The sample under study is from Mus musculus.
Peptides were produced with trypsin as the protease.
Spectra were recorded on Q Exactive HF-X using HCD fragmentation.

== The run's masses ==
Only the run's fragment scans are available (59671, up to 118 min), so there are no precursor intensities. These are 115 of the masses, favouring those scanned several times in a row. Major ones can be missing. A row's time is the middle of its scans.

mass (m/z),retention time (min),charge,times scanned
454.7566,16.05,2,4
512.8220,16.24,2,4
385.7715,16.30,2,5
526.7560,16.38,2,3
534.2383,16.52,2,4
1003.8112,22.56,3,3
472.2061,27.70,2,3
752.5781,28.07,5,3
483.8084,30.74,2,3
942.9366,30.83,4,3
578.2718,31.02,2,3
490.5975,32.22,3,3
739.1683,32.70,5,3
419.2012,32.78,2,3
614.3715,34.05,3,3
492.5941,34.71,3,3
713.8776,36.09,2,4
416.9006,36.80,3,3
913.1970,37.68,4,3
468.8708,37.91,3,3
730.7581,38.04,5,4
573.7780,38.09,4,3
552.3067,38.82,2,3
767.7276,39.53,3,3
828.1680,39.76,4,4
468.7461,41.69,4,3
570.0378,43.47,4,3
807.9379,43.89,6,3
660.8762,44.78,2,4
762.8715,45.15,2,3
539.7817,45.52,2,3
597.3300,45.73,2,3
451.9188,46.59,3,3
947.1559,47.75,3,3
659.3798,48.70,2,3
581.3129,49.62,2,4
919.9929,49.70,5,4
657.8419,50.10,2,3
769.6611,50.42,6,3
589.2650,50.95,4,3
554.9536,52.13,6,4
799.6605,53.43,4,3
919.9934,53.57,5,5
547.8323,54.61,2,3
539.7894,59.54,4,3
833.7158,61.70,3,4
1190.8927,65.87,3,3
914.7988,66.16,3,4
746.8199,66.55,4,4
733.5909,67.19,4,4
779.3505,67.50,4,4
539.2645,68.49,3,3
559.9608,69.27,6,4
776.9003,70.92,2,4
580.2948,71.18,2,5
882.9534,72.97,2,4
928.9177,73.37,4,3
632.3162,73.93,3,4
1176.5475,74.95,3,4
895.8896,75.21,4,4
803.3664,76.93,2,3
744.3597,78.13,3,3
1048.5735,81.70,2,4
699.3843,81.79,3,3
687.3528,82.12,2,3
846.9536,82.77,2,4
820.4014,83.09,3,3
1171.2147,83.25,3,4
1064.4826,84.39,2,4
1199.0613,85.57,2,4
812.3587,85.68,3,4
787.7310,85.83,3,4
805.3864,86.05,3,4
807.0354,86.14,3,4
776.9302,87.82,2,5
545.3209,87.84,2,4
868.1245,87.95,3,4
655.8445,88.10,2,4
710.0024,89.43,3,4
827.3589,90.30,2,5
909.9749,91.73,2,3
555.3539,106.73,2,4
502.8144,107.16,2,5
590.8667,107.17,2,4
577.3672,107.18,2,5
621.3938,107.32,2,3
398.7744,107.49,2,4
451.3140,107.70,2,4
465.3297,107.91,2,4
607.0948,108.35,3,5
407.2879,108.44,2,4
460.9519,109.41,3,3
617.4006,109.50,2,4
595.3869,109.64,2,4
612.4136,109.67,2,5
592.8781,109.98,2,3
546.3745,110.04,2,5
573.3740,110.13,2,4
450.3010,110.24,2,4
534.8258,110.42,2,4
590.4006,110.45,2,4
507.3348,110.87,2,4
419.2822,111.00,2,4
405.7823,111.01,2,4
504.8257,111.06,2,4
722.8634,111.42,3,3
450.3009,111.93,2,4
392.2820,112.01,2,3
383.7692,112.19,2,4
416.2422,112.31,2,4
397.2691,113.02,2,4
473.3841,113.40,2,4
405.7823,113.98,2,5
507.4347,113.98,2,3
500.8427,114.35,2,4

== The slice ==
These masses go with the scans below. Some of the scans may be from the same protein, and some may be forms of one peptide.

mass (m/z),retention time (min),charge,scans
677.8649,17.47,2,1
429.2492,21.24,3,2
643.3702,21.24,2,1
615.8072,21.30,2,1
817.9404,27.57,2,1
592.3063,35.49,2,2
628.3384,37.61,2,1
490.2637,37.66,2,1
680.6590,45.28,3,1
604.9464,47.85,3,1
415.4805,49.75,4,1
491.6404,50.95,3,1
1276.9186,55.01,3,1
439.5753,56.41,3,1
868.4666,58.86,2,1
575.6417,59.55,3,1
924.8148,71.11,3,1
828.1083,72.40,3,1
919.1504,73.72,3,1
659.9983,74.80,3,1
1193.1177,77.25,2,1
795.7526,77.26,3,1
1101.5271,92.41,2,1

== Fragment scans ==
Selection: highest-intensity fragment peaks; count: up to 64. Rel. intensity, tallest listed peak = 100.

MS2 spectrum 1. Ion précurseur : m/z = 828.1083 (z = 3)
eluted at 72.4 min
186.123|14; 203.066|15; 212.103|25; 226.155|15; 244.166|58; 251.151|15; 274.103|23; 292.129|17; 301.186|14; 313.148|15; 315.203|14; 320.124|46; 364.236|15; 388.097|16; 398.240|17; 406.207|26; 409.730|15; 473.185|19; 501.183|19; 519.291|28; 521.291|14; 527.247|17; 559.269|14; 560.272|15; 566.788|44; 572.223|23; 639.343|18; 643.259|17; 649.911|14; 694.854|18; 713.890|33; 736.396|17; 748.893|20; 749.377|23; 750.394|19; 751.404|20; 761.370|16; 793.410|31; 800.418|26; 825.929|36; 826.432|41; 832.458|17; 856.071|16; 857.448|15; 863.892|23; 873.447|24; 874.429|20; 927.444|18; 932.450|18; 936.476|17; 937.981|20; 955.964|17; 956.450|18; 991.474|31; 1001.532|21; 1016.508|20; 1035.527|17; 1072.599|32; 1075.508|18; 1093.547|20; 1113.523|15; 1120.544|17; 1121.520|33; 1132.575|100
Marked peaks: int PGG 212.10 | y2-H2O 226.16 | y2 244.17 | y3 301.19 | y4 398.24 | int PGPPG 406.21 | int PGPPGL 519.29 | y13²⁺ 566.79 | y7 639.34 | y8 736.40 | y17²⁺ 748.89 | y9 793.41 | y19²⁺ 825.93 | y19²⁺+i 826.43 | b8 832.46 | y12 1035.53 | y13 1132.58
Peptide call: VLASNAYLPGPPGLPGGQGPPGSPGPK (probable)

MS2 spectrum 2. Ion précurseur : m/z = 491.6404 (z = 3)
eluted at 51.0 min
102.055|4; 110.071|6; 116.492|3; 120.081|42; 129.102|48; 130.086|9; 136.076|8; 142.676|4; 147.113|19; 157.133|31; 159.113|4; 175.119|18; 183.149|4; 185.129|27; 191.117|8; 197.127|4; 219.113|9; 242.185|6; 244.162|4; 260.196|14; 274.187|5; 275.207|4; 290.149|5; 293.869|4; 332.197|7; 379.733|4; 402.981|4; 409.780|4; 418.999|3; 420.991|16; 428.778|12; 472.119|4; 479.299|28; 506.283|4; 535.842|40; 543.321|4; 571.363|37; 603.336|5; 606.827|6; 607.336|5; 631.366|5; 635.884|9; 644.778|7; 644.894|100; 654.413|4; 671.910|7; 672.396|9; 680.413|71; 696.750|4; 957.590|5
Marked peaks: immonium F 120.08 | a2 157.13 | y1 175.12 | b2 185.13 | int AF-CO 191.12 | int AF 219.11 | int IK 242.19 | y4²⁺ 244.16 | int AFA 290.15 | b3 332.20 | y8²⁺ 428.78 | y9²⁺ 479.30 | y10²⁺ 535.84 | y11²⁺ 571.36 | y12-H2O²⁺ 635.88 | y12²⁺ 644.89 | y13-NH3²⁺ 671.91 | y13²⁺ 680.41 | y9 957.59
Peptide call: IAFAITAIKGVGRR (confident)

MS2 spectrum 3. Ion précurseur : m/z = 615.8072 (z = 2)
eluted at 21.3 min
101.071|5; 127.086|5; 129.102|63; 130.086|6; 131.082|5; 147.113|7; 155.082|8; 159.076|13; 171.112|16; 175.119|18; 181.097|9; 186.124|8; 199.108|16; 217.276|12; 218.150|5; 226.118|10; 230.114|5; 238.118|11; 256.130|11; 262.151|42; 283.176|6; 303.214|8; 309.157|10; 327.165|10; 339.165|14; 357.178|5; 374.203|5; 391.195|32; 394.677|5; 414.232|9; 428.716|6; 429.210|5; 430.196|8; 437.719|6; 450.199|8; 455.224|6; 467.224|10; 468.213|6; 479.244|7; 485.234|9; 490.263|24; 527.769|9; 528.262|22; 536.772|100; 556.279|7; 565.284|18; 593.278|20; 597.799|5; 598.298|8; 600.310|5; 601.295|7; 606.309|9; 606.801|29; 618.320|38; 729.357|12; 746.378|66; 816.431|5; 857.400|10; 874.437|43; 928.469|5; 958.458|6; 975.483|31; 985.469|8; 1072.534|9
Marked peaks: immonium Q 101.07 | int GP-CO 127.09 | a2 131.08 | int GP 155.08 | b2 159.08 | int PT-CO 171.11 | y1 175.12 | int PT-H2O 181.10 | int PT 199.11 | int TQ 230.11 | b3-H2O 238.12 | b3 256.13 | y2 262.15 | int PTQ-H2O 309.16 | int PTQ 327.17 | b4-H2O 339.17 | b4 357.18 | y3 391.20 | y7-H2O²⁺ 428.72 | y7-NH3²⁺ 429.21 | y7²⁺ 437.72 | int PTQQ 455.22 | b5-H2O 467.22 | b5-NH3 468.21 | y8-H2O²⁺ 479.24 | b5 485.23 | y4 490.26 | y9-H2O²⁺ 527.77 | y9-NH3²⁺ 528.26 | y9²⁺ 536.77 | y10-H2O²⁺ 556.28 | y10²⁺ 565.28 | y5-H2O 600.31 | y5-NH3 601.30 | parent-H2O²⁺ 606.80 | y5 618.32 | y6-NH3 729.36 | y6 746.38 | y7-NH3 857.40 | y7 874.44 | y8-NH3 958.46 | y8 975.48 | y9 1072.53
Peptide call: TGPTQQQVESR (confident)

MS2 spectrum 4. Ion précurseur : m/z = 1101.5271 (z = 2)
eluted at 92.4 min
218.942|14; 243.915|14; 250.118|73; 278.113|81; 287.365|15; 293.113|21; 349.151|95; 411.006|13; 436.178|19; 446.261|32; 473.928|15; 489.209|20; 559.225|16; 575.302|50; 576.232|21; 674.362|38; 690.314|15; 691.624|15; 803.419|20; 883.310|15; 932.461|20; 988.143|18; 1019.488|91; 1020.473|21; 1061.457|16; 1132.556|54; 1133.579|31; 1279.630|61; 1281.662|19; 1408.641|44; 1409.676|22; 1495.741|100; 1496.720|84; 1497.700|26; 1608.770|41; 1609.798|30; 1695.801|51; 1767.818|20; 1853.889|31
Marked peaks: a2 250.12 | b2 278.11 | b3 349.15 | b4 436.18 | y4 446.26 | b5-H2O 489.21 | y5 575.30 | b6-H2O 576.23 | y6 674.36 | b7-NH3 690.31 | y7 803.42 | y8 932.46 | y9 1019.49 | y10 1132.56 | y11 1279.63 | y13 1495.74 | y14 1608.77 | y15 1695.80 | y17 1853.89
Peptide call: NYASASLSEFLSEEVEAEVK (confident)

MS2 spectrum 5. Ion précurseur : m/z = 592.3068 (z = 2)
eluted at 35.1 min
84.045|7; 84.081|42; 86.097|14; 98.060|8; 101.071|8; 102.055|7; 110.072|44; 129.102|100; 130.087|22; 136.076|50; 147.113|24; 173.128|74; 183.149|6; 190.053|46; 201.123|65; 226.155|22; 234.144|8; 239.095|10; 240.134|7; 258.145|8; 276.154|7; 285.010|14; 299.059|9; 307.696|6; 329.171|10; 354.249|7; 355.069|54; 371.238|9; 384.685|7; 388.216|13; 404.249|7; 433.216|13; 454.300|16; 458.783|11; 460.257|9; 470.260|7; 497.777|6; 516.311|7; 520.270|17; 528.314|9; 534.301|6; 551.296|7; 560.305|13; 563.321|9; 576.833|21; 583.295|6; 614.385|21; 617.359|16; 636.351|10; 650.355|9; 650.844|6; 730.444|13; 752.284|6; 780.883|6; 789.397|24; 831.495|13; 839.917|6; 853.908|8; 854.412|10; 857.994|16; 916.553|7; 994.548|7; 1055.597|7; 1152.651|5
Marked peaks: immonium K-NH3 84.08 | immonium L/I 86.10 | y1-H2O 129.10 | y1-NH3 130.09 | immonium Y 136.08 | y1 147.11 | b1 190.05 | y2 234.14 | y4 388.22 | y9²⁺ 497.78 | y5 516.31 | parent-CH4SO²⁺ 560.31 | parent-H2O²⁺ 583.30 | y6 617.36 | y7 730.44 | y8 831.50 | y9 994.55
Peptide call: [Acetyl]-M[Oxidation]YTITKGPSK (confident)

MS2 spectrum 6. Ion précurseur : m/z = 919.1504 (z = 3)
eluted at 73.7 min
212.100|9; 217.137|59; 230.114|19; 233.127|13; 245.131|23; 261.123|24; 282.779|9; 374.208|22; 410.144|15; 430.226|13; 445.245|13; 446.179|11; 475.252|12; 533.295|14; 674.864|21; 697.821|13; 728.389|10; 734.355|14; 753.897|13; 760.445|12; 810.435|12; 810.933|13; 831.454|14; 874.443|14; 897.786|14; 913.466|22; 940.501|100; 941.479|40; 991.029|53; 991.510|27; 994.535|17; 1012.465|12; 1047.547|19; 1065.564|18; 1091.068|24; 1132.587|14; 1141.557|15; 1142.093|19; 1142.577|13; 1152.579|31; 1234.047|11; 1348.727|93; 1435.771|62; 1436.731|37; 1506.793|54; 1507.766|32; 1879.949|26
Marked peaks: int TQ-H2O 212.10 | a2 217.14 | int TQ 230.11 | int PY-CO 233.13 | b2 245.13 | int PY 261.12 | int PYI 374.21 | int QTSL 430.23 | int PYIA 445.25 | int LTPY 475.25 | y4 533.30 | y12²⁺ 674.86 | y14²⁺ 753.90 | y15²⁺ 810.44 | y15²⁺+i 810.93 | y7 831.45 | parent-NH3³⁺ 913.47 | y17²⁺ 940.50 | y18²⁺ 991.03 | y8 994.54 | y19²⁺ 1047.55 | y9 1065.56 | y20²⁺ 1091.07 | y21-H2O²⁺ 1132.59 | y10 1152.58 | y12 1348.73 | y13 1435.77 | y14 1506.79
Peptide call: MITQTSLTPYIASPVSAYQVAKETR (confident)

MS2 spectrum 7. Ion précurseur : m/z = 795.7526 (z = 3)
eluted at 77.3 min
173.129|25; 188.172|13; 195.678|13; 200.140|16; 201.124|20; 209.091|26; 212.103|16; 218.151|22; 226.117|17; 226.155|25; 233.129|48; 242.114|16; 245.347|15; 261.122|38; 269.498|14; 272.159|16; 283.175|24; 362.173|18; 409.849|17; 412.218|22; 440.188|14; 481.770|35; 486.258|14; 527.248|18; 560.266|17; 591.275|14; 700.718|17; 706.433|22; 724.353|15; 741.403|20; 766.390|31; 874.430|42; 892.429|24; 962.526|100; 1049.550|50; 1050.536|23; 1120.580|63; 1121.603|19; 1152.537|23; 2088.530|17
Marked peaks: y2-NH3 201.12 | y2 218.15 | a2 233.13 | b2 261.12 | int IAS 272.16 | b3 362.17 | y9²⁺ 481.77 | b5 591.28 | y7 766.39 | b8-H2O 874.43 | b8 892.43 | y9 962.53 | y10 1049.55 | y11 1120.58 | b10 1152.54
Peptide call: M[Oxidation]ITQTSLTPYIASPVSAYQVAK (probable)

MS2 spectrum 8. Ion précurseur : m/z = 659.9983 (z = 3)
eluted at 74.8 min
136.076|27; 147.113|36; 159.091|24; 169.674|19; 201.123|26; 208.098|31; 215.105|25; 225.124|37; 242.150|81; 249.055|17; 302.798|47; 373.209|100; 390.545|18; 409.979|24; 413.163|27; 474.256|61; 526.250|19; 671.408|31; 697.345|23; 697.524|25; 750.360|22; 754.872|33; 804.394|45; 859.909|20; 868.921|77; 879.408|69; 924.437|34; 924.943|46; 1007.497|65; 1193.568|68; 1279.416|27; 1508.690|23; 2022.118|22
Marked peaks: y1 147.11 | immonium W 159.09 | int SL 201.12 | b2-NH3 225.12 | b2 242.15 | y3 373.21 | y4 474.26 | y11²⁺ 697.35 | y6 750.36 | y12²⁺ 754.87 | y13²⁺ 804.39 | y14-H2O²⁺ 859.91 | y14²⁺ 868.92 | y7 879.41 | y15-NH3²⁺ 924.44 | y15-NH3²⁺+i 924.94 | y8 1007.50 | y9 1193.57
Peptide call: LQEVDSLWKEFETPEK (confident)

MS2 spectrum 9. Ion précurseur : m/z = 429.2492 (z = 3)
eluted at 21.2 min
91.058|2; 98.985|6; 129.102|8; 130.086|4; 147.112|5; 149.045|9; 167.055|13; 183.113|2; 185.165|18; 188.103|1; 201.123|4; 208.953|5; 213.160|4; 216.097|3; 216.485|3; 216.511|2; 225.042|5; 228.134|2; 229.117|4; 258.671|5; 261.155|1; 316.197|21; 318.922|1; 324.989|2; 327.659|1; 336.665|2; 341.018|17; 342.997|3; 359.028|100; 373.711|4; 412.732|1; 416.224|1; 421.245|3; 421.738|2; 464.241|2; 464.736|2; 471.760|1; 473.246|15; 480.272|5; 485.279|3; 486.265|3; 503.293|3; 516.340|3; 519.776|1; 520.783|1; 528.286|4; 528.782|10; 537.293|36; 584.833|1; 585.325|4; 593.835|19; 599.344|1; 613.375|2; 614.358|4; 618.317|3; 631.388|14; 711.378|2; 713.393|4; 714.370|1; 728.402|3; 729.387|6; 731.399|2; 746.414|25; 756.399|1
Marked peaks: y1-H2O 129.10 | y1-NH3 130.09 | y1 147.11 | a2 185.17 | b2 213.16 | y4²⁺ 258.67 | y8-NH3²⁺ 471.76 | y8²⁺ 480.27 | y4 516.34 | y9-H2O²⁺ 528.29 | y9-NH3²⁺ 528.78 | y9²⁺ 537.29 | y10-H2O²⁺ 584.83 | y10-NH3²⁺ 585.33 | y10²⁺ 593.84
Peptide call: VLNTNIDGRRK (confident)

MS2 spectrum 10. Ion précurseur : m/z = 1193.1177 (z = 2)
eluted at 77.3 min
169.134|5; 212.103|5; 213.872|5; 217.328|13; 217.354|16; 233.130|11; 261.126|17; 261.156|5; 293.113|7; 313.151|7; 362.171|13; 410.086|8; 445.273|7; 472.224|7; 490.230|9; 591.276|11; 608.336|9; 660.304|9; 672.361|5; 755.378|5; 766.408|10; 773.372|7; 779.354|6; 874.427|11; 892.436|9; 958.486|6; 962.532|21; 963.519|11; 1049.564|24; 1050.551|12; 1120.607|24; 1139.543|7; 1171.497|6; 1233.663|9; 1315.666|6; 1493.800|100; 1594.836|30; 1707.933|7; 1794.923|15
The same neutral mass as scan 7, in a different charge state and at about the same time. Recurring here: that scan's b2, b3, b5, b8, y9 and y10.
Marked peaks: a2 233.13 | b2 261.13 | b3 362.17 | y4 445.27 | b4-H2O 472.22 | b4 490.23 | b5 591.28 | y5 608.34 | b6-H2O 660.30 | y7 766.41 | b7-H2O 773.37 | b8-H2O 874.43 | b8 892.44 | y9 962.53 | y10 1049.56 | y11 1120.61 | y12 1233.66 | y14 1493.80 | y15 1594.84 | y16 1707.93 | y17 1794.92
Peptide call: M[Oxidation]ITQTSLTPYIASPVSAYQVAK (confident)

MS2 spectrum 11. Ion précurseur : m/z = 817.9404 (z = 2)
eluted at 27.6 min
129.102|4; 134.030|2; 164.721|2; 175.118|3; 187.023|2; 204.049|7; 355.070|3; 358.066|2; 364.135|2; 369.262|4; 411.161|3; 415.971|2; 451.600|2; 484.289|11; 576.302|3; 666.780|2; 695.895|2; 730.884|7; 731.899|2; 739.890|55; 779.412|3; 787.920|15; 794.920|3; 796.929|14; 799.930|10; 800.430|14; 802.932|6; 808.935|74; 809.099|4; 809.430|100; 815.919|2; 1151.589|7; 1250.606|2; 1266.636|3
Marked peaks: y1 175.12 | b3 369.26 | b4 484.29 | y12²⁺ 576.30 | b15²⁺ 730.88 | parent-H2O²⁺ 808.94 | parent-NH3²⁺ 809.43 | y12 1151.59 | y13 1266.64
Peptide call: VLRDSSGASRGVGFAR (possible)

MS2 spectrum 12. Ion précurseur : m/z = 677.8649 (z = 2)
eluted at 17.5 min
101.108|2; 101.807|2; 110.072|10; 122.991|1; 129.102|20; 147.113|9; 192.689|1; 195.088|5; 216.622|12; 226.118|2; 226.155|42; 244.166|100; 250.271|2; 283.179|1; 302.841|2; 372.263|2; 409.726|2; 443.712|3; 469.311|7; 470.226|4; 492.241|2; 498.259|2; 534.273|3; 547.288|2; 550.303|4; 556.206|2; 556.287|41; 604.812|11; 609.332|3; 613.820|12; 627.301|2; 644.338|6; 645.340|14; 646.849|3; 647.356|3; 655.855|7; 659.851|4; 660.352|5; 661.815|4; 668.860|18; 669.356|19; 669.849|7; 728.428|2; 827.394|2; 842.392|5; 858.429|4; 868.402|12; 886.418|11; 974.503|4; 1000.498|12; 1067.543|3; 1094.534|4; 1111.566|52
Marked peaks: immonium K 101.11 | immonium H 110.07 | y1-H2O 129.10 | y1 147.11 | b2 195.09 | y2-H2O 226.16 | y2 244.17 | y3 372.26 | b8²⁺ 443.71 | y4 469.31 | b9²⁺ 492.24 | b4 498.26 | b10-H2O²⁺ 547.29 | b10²⁺ 556.29 | b11²⁺ 604.81 | y11²⁺ 609.33 | b5 627.30 | parent-H2O²⁺ 668.86 | parent-NH3²⁺ 669.36 | y7 728.43 | a8 858.43 | b8-H2O 868.40 | b8 886.42 | b10-NH3 1094.53 | b10 1111.57
Peptide call: HGFREGTTPKPK (confident)

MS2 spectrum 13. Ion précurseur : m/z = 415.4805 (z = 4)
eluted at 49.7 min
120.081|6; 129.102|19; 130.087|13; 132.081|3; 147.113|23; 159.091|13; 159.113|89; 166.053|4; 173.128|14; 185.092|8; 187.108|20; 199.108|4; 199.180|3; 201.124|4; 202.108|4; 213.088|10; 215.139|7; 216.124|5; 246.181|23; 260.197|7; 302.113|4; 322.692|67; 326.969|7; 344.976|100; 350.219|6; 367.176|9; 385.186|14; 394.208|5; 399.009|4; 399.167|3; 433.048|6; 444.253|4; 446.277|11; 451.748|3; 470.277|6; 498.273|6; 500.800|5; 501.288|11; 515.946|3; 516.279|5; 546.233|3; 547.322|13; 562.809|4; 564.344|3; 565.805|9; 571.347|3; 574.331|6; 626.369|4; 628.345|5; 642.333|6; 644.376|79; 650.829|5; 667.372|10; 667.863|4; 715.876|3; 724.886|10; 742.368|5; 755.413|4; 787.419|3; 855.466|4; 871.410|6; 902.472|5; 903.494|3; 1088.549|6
Marked peaks: immonium F 120.08 | y1-H2O 129.10 | y1-NH3 130.09 | y1 147.11 | immonium W 159.09 | y2 246.18 | y7²⁺ 444.25 | y8²⁺ 500.80 | y12³⁺ 515.95 | y12³⁺+i 516.28 | y9²⁺ 574.33 | y10²⁺ 667.37 | y11-H2O²⁺ 715.88 | y11²⁺ 724.89
Peptide call: IPDWFLNRQKDVK (confident)

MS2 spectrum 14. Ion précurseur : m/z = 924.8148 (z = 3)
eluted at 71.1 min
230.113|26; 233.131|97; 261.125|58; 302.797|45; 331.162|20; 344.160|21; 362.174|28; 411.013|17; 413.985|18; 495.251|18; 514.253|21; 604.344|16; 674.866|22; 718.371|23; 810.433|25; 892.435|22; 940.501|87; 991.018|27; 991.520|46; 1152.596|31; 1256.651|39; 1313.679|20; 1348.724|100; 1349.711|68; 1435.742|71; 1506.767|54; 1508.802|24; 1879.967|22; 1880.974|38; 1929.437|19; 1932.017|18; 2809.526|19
Marked peaks: int TQ 230.11 | a2 233.13 | b2 261.13 | int TQT 331.16 | b3-H2O 344.16 | b3 362.17 | y5 604.34 | y12²⁺ 674.87 | y13²⁺ 718.37 | y15²⁺ 810.43 | b8 892.44 | y17²⁺ 940.50 | y18²⁺ 991.02 | y18²⁺+i 991.52 | y10 1152.60 | y12 1348.72 | y13 1435.74 | y14 1506.77 | y17 1879.97 | y17+i 1880.97
Peptide call: M[Oxidation]ITQTSLTPYIASPVSAYQVAKETR as its M+1 isotope (probable)

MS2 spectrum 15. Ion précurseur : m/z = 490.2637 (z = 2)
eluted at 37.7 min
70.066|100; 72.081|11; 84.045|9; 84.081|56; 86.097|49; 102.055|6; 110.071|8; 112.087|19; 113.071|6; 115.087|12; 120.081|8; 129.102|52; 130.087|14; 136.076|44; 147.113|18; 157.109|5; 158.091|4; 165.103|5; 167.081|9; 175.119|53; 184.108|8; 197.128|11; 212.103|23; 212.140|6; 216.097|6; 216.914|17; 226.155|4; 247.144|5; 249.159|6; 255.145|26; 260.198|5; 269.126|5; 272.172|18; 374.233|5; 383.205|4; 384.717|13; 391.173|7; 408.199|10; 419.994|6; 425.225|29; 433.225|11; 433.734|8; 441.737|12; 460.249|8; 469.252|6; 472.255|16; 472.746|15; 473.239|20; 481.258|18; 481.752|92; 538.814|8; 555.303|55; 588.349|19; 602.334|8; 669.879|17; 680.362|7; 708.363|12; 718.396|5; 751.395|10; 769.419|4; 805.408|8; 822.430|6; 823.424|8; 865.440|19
Marked peaks: immonium P 70.07 | immonium R-NH3 112.09 | y1-H2O 157.11 | y1-NH3 158.09 | y1 175.12 | a2 184.11 | b2 212.10 | y2-NH3 255.15 | b3 269.13 | y2 272.17 | y6²⁺ 384.72 | b4-NH3 408.20 | b4 425.23 | y7-NH3²⁺ 433.23 | y7²⁺ 441.74 | parent-H2O²⁺ 481.26 | parent-NH3²⁺ 481.75 | y4 555.30 | a6 680.36 | b6 708.36 | y6-NH3 751.40 | b7 805.41 | y7-NH3 865.44
Peptide call: PNGRPWPR (confident)

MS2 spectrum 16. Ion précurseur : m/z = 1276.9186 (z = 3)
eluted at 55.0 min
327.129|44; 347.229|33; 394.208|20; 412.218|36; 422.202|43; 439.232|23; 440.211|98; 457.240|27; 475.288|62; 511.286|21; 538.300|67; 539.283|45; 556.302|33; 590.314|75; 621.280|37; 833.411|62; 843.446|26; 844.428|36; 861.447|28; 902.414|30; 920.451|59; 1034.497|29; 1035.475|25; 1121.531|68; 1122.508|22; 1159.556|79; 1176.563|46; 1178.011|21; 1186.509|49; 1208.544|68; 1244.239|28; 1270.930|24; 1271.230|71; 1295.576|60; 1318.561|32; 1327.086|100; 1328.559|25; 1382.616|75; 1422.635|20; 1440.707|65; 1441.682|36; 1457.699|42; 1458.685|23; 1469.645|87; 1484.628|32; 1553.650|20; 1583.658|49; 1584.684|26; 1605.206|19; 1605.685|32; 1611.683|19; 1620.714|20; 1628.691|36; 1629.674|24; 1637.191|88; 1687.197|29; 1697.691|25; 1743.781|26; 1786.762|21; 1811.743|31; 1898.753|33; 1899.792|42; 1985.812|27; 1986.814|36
Marked peaks: b3-NH3 327.13 | y3 347.23 | b4-H2O 439.23 | b4-NH3 440.21 | b4 457.24 | y4 475.29 | b5-H2O 538.30 | b5-NH3 539.28 | b5 556.30 | y5 590.31 | int PAHPM[Oxidation]A 621.28 | y7 833.41 | b8-H2O 843.45 | b8-NH3 844.43 | b8 861.45 | y8 920.45 | y9 1034.50 | y10 1121.53 | b11-NH3 1159.56 | b11 1176.56 | y23-NH3²⁺ 1178.01 | y23²⁺ 1186.51 | y11 1208.54 | parent-H2O³⁺ 1270.93 | parent-NH3³⁺ 1271.23 | y12 1295.58 | y26-NH3²⁺ 1318.56 | y26²⁺ 1327.09 | y13 1382.62 | b14-NH3 1440.71 | b14 1457.70 | y14 1469.65 | y29²⁺ 1484.63 | y32-CH4SO²⁺ 1605.21 | b32-NH3²⁺ 1611.68 | y32-NH3²⁺ 1628.69 | y32²⁺ 1637.19 | y19 1985.81 | y19+i 1986.81
Peptide call: QQSLVPAHPM[Oxidation]APPSPSTTSSNNNSSSSSNSGWDQLSK (probable)

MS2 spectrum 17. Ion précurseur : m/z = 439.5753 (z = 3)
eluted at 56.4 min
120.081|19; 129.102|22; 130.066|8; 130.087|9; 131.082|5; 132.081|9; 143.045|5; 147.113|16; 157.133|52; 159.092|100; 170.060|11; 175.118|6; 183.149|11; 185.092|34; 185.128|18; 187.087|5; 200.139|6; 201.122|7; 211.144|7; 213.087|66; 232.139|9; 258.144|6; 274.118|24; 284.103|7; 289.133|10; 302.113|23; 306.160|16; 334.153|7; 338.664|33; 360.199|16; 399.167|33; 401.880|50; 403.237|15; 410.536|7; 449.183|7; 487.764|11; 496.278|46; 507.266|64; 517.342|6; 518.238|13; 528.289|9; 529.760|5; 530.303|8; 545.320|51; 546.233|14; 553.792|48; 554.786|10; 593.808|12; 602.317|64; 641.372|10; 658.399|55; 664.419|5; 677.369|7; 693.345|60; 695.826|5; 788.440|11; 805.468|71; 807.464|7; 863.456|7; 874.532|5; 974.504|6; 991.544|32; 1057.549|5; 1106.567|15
Compared with scan 13, this peptide measures about 342.19 Da lighter. Recurring here: scan 13's y1. Moved by the same mass, divided by the ion's charge: scan 13's y9²⁺ to 403.24 (y6²⁺ here), y10²⁺ to 496.28 (y7²⁺ here), y11²⁺ to 553.79 (y8²⁺ here), y12³⁺ to 401.88 (y9³⁺ here).
Marked peaks: immonium F 120.08 | y1-H2O 129.10 | y1-NH3 130.09 | y1 147.11 | immonium W 159.09 | a2 183.15 | int PD-CO 185.09 | b2 211.14 | int PD 213.09 | y2-NH3 258.14 | int DW-CO 274.12 | int DW 302.11 | int WF-CO 306.16 | int WF 334.15 | int PDW 399.17 | y9³⁺ 401.88 | y6²⁺ 403.24 | int DWF 449.18 | y7-NH3²⁺ 487.76 | y7²⁺ 496.28 | y4-NH3 528.29 | y4 545.32 | int PDWF 546.23 | y8²⁺ 553.79 | y9-NH3²⁺ 593.81 | y9²⁺ 602.32 | y5-NH3 641.37 | y5 658.40 | y6-NH3 788.44 | y6 805.47 | y7 991.54 | y8 1106.57
Peptide call: IPDWFLNRQK (confident)

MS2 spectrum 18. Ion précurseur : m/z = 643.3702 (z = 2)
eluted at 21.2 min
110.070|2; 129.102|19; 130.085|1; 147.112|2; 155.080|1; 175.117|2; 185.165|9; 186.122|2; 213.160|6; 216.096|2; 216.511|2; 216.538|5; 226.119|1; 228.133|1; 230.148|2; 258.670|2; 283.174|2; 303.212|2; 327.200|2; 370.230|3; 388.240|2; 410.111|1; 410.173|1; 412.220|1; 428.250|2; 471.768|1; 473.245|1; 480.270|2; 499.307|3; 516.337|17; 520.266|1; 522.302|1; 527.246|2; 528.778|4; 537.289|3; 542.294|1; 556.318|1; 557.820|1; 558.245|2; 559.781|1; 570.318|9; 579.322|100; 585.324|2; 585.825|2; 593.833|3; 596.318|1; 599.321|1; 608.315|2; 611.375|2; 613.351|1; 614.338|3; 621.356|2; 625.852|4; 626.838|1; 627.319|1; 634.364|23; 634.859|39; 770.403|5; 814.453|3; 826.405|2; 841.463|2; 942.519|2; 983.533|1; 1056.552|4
The same neutral mass as scan 9, at another charge and at about the same time. Shared peaks include that scan's b2, y1, y4, y8²⁺, y9²⁺ and y10²⁺.
Marked peaks: y1-H2O 129.10 | y1-NH3 130.09 | y1 147.11 | a2 185.17 | b2 213.16 | int NT 216.10 | int LN 228.13 | y2 303.21 | b3 327.20 | int GRR 370.23 | b4 428.25 | y8-NH3²⁺ 471.77 | y8²⁺ 480.27 | y4-NH3 499.31 | y4 516.34 | y9-NH3²⁺ 528.78 | y9²⁺ 537.29 | b5 542.29 | b10²⁺ 570.32 | y10-NH3²⁺ 585.32 | y10-NH3²⁺+i 585.83 | y10²⁺ 593.83 | y5-H2O 613.35 | y5-NH3 614.34 | parent-H2O²⁺ 634.36 | parent-NH3²⁺ 634.86 | b7 770.40 | y7-NH3 841.46 | y8-NH3 942.52 | b9 983.53 | y9-NH3 1056.55
Peptide call: VLNTNIDGRRK (confident)

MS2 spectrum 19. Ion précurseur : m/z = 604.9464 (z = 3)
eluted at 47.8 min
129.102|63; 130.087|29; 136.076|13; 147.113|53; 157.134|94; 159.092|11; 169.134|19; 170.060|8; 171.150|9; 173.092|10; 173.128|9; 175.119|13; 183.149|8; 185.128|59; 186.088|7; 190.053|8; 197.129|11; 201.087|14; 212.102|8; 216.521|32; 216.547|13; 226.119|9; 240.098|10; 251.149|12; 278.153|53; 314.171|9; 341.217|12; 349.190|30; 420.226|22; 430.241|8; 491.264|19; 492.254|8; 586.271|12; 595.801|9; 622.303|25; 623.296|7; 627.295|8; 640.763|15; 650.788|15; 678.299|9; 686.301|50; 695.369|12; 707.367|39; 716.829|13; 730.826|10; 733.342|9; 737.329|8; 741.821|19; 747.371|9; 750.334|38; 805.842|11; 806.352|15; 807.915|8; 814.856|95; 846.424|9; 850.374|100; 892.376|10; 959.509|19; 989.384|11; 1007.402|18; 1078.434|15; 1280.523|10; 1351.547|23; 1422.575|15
Marked peaks: y1-H2O 129.10 | y1-NH3 130.09 | immonium Y 136.08 | y1 147.11 | a2 157.13 | int AE-CO 173.09 | b2 185.13 | int AE 201.09 | y2 278.15 | b3 314.17 | y3 349.19 | y4 420.23 | y5 491.26 | y10²⁺ 586.27 | y6 622.30 | y11²⁺ 650.79 | y12²⁺ 686.30 | y7 737.33 | y13-NH3²⁺ 741.82 | y13²⁺ 750.33 | y14-H2O²⁺ 805.84 | y14²⁺ 814.86 | y15²⁺ 850.37
Peptide call: LAEQAERYDDMAAAMK (confident)

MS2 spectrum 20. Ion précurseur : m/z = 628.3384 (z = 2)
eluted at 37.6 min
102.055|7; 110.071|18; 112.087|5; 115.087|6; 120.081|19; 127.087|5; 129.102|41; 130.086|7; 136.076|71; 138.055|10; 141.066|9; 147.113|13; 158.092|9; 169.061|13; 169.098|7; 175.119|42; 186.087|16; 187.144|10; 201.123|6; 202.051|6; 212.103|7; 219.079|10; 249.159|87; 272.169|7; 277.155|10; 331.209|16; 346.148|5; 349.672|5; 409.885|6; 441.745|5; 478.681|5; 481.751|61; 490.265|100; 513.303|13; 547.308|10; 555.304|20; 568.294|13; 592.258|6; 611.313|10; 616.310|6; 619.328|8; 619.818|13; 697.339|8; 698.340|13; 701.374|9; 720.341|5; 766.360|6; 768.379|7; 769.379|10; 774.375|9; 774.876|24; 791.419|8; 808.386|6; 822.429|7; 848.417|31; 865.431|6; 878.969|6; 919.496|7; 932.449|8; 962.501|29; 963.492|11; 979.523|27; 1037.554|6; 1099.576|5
Against scan 15, this peptide measures about 276.15 Da heavier. Recurring here: that scan's y1, y2 and y4. Moved by the same mass: scan 15's b4 to 701.37 (b6 here).
Marked peaks: immonium R-NH3 112.09 | immonium Y 136.08 | y1-NH3 158.09 | y1 175.12 | int PN 212.10 | a2 249.16 | y2 272.17 | b2 277.16 | y8-NH3²⁺ 481.75 | y8²⁺ 490.27 | y4 555.30 | parent-H2O²⁺ 619.33 | b6 701.37 | y8-NH3 962.50 | y8 979.52
Peptide call: YIPNGRPWPR (confident)

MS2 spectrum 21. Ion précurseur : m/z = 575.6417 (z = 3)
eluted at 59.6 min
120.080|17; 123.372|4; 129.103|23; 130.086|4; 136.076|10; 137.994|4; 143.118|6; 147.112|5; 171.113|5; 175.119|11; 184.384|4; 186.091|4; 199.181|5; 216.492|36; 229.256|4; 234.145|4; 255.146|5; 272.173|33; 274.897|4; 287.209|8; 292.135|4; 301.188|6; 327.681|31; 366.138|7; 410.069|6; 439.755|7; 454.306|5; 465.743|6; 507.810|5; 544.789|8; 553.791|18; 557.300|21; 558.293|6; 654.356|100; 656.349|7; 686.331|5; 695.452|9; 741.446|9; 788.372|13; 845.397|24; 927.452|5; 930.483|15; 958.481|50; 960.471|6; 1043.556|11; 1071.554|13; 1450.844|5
Marked peaks: a2 143.12 | b2 171.11 | y1 175.12 | y2-NH3 255.15 | y2 272.17 | y6²⁺ 327.68 | y5 557.30 | y6 654.36 | y12²⁺ 656.35 | b7 788.37 | b8 845.40 | a9 930.48 | b9 958.48 | b10 1071.55
Peptide call: GIRSQMDGLIPGVEPR (confident)

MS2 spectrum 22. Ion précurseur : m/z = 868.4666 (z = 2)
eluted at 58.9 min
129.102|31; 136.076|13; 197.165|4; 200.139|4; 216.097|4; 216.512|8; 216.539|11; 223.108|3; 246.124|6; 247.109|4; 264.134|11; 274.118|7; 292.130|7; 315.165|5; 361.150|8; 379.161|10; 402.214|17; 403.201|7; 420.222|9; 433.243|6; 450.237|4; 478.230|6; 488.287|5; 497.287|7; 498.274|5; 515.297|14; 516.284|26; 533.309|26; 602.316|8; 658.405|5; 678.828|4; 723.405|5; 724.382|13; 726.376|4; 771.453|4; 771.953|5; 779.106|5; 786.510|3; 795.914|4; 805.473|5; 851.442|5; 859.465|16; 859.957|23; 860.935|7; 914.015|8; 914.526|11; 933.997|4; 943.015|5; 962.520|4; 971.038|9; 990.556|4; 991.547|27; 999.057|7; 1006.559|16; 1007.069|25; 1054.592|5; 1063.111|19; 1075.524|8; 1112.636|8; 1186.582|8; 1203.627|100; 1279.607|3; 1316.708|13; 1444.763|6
Against scan 17, this peptide measures about 419.21 Da heavier. The peaks in common include that scan's y5, y6, y7 and y9²⁺.
Marked peaks: y1-H2O 129.10 | immonium Y 136.08 | a2 264.13 | b2-H2O 274.12 | b2 292.13 | b3-H2O 402.21 | b3-NH3 403.20 | b3 420.22 | b4-H2O 515.30 | b4-NH3 516.28 | b4 533.31 | y9²⁺ 602.32 | y5 658.41 | y12-NH3²⁺ 795.91 | y6 805.47 | parent-H2O²⁺ 859.47 | parent-NH3²⁺ 859.96 | y7 991.55 | y9 1203.63 | y10 1316.71
Peptide call: QYKIPDWFLNRQK (confident)

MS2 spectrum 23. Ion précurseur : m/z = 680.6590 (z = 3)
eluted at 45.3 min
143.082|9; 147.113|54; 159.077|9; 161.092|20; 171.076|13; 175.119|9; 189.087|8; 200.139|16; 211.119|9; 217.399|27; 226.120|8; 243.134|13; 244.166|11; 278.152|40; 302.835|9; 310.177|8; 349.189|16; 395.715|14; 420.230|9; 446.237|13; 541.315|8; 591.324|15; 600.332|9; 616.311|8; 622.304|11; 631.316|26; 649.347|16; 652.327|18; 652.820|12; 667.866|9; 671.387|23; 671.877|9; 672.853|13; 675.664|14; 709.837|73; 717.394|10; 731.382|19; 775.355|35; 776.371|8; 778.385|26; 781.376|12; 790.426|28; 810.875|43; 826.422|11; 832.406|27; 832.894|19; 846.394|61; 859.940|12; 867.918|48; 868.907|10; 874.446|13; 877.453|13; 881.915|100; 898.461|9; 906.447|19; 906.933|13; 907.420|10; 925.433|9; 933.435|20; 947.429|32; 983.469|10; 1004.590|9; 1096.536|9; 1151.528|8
Relative to scan 19, this peptide measures about 227.14 Da heavier. Recurring here: scan 19's y1, y2, y3, y4 and y6. Shifted by that mass: scan 19's b3 to 541.32 (b5 here).
Marked peaks: int AA 143.08 | y1 147.11 | b2-NH3 211.12 | y2 278.15 | y3 349.19 | y4 420.23 | b5 541.32 | y6 622.30 | b11²⁺ 652.33 | b12²⁺ 709.84 | b13²⁺ 775.36 | b14²⁺ 810.88 | b15²⁺ 846.39 | b16²⁺ 881.92 | y16²⁺ 906.93 | b17²⁺ 947.43
Peptide call: ARLAEQAERYDDMAAAMK (confident)

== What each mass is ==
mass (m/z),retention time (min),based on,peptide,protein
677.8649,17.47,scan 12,HGFREGTTPKPK,Rpl37
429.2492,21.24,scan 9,VLNTNIDGRRK,Rps18
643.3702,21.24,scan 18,VLNTNIDGRRK,Rps18
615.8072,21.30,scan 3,TGPTQQQVESR,Mcrip2
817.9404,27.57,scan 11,VLRDSSGASRGVGFAR (uncertain),"Rbms1, if the peptide is right"
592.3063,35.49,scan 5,[Acetyl]-M[Oxidation]YTITKGPSK,Mcrip2
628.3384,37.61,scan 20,YIPNGRPWPR,Rbms1
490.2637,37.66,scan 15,PNGRPWPR,Rbms1
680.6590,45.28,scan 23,ARLAEQAERYDDMAAAMK,Ywhag
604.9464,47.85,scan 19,LAEQAERYDDMAAAMK,Ywhag (or a close relative)
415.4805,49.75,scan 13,IPDWFLNRQKDVK,Rps18
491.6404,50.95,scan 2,IAFAITAIKGVGRR,Rps18
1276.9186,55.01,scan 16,QQSLVPAHPM[Oxidation]APPSPSTTSSNNNSSSSSNSGWDQLSK,a variant or close relative of Rbms1
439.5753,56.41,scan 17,IPDWFLNRQK,Rps18
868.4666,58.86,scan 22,QYKIPDWFLNRQK,Rps18
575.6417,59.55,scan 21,GIRSQMDGLIPGVEPR,Nop58
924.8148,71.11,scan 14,M[Oxidation]ITQTSLTPYIASPVSAYQVAKETR as its M+1 isotope,a variant or close relative of Rbms1
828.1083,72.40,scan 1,VLASNAYLPGPPGLPGGQGPPGSPGPK,Ccbe1
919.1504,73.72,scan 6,MITQTSLTPYIASPVSAYQVAKETR,a variant or close relative of Rbms1
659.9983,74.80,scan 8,LQEVDSLWKEFETPEK,Nop58
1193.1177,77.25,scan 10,M[Oxidation]ITQTSLTPYIASPVSAYQVAK,a variant or close relative of Rbms1
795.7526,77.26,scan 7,M[Oxidation]ITQTSLTPYIASPVSAYQVAK,a variant or close relative of Rbms1
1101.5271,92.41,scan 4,NYASASLSEFLSEEVEAEVK,Nop58

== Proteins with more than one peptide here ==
- Scans 2, 9, 13, 17, 18 and 22: 5 peptides of Small ribosomal subunit protein uS13 (Rps18, P62270). These scans cover residues 15-39 and 76-91 of its 152 residues.
- Scans 3 and 5: 2 peptides of MAPK regulated corepressor interacting protein 2 (Mcrip2, Q9CQB2). These scans cover residues 1-10 and 17-27 of its 160 residues.
- Scans 4, 8 and 21: 3 peptides of Nucleolar protein 58 (Nop58, Q6DFW4). These scans cover residues 22-37, 118-133 and 216-235 of its 536 residues.
- Scans 6, 7, 10, 14, 15, 16 and 20: 5 peptides of RNA-binding motif, single-stranded-interacting protein 1 (Rbms1, Q91W59) or of its close relatives. Scan 11 may belong here too.
- Scans 19 and 23: 2 peptides of 14-3-3 protein gamma (Ywhag, P61982). These scans cover residues 11-28 of its 247 residues. 1 of the peptides could also come from a close relative.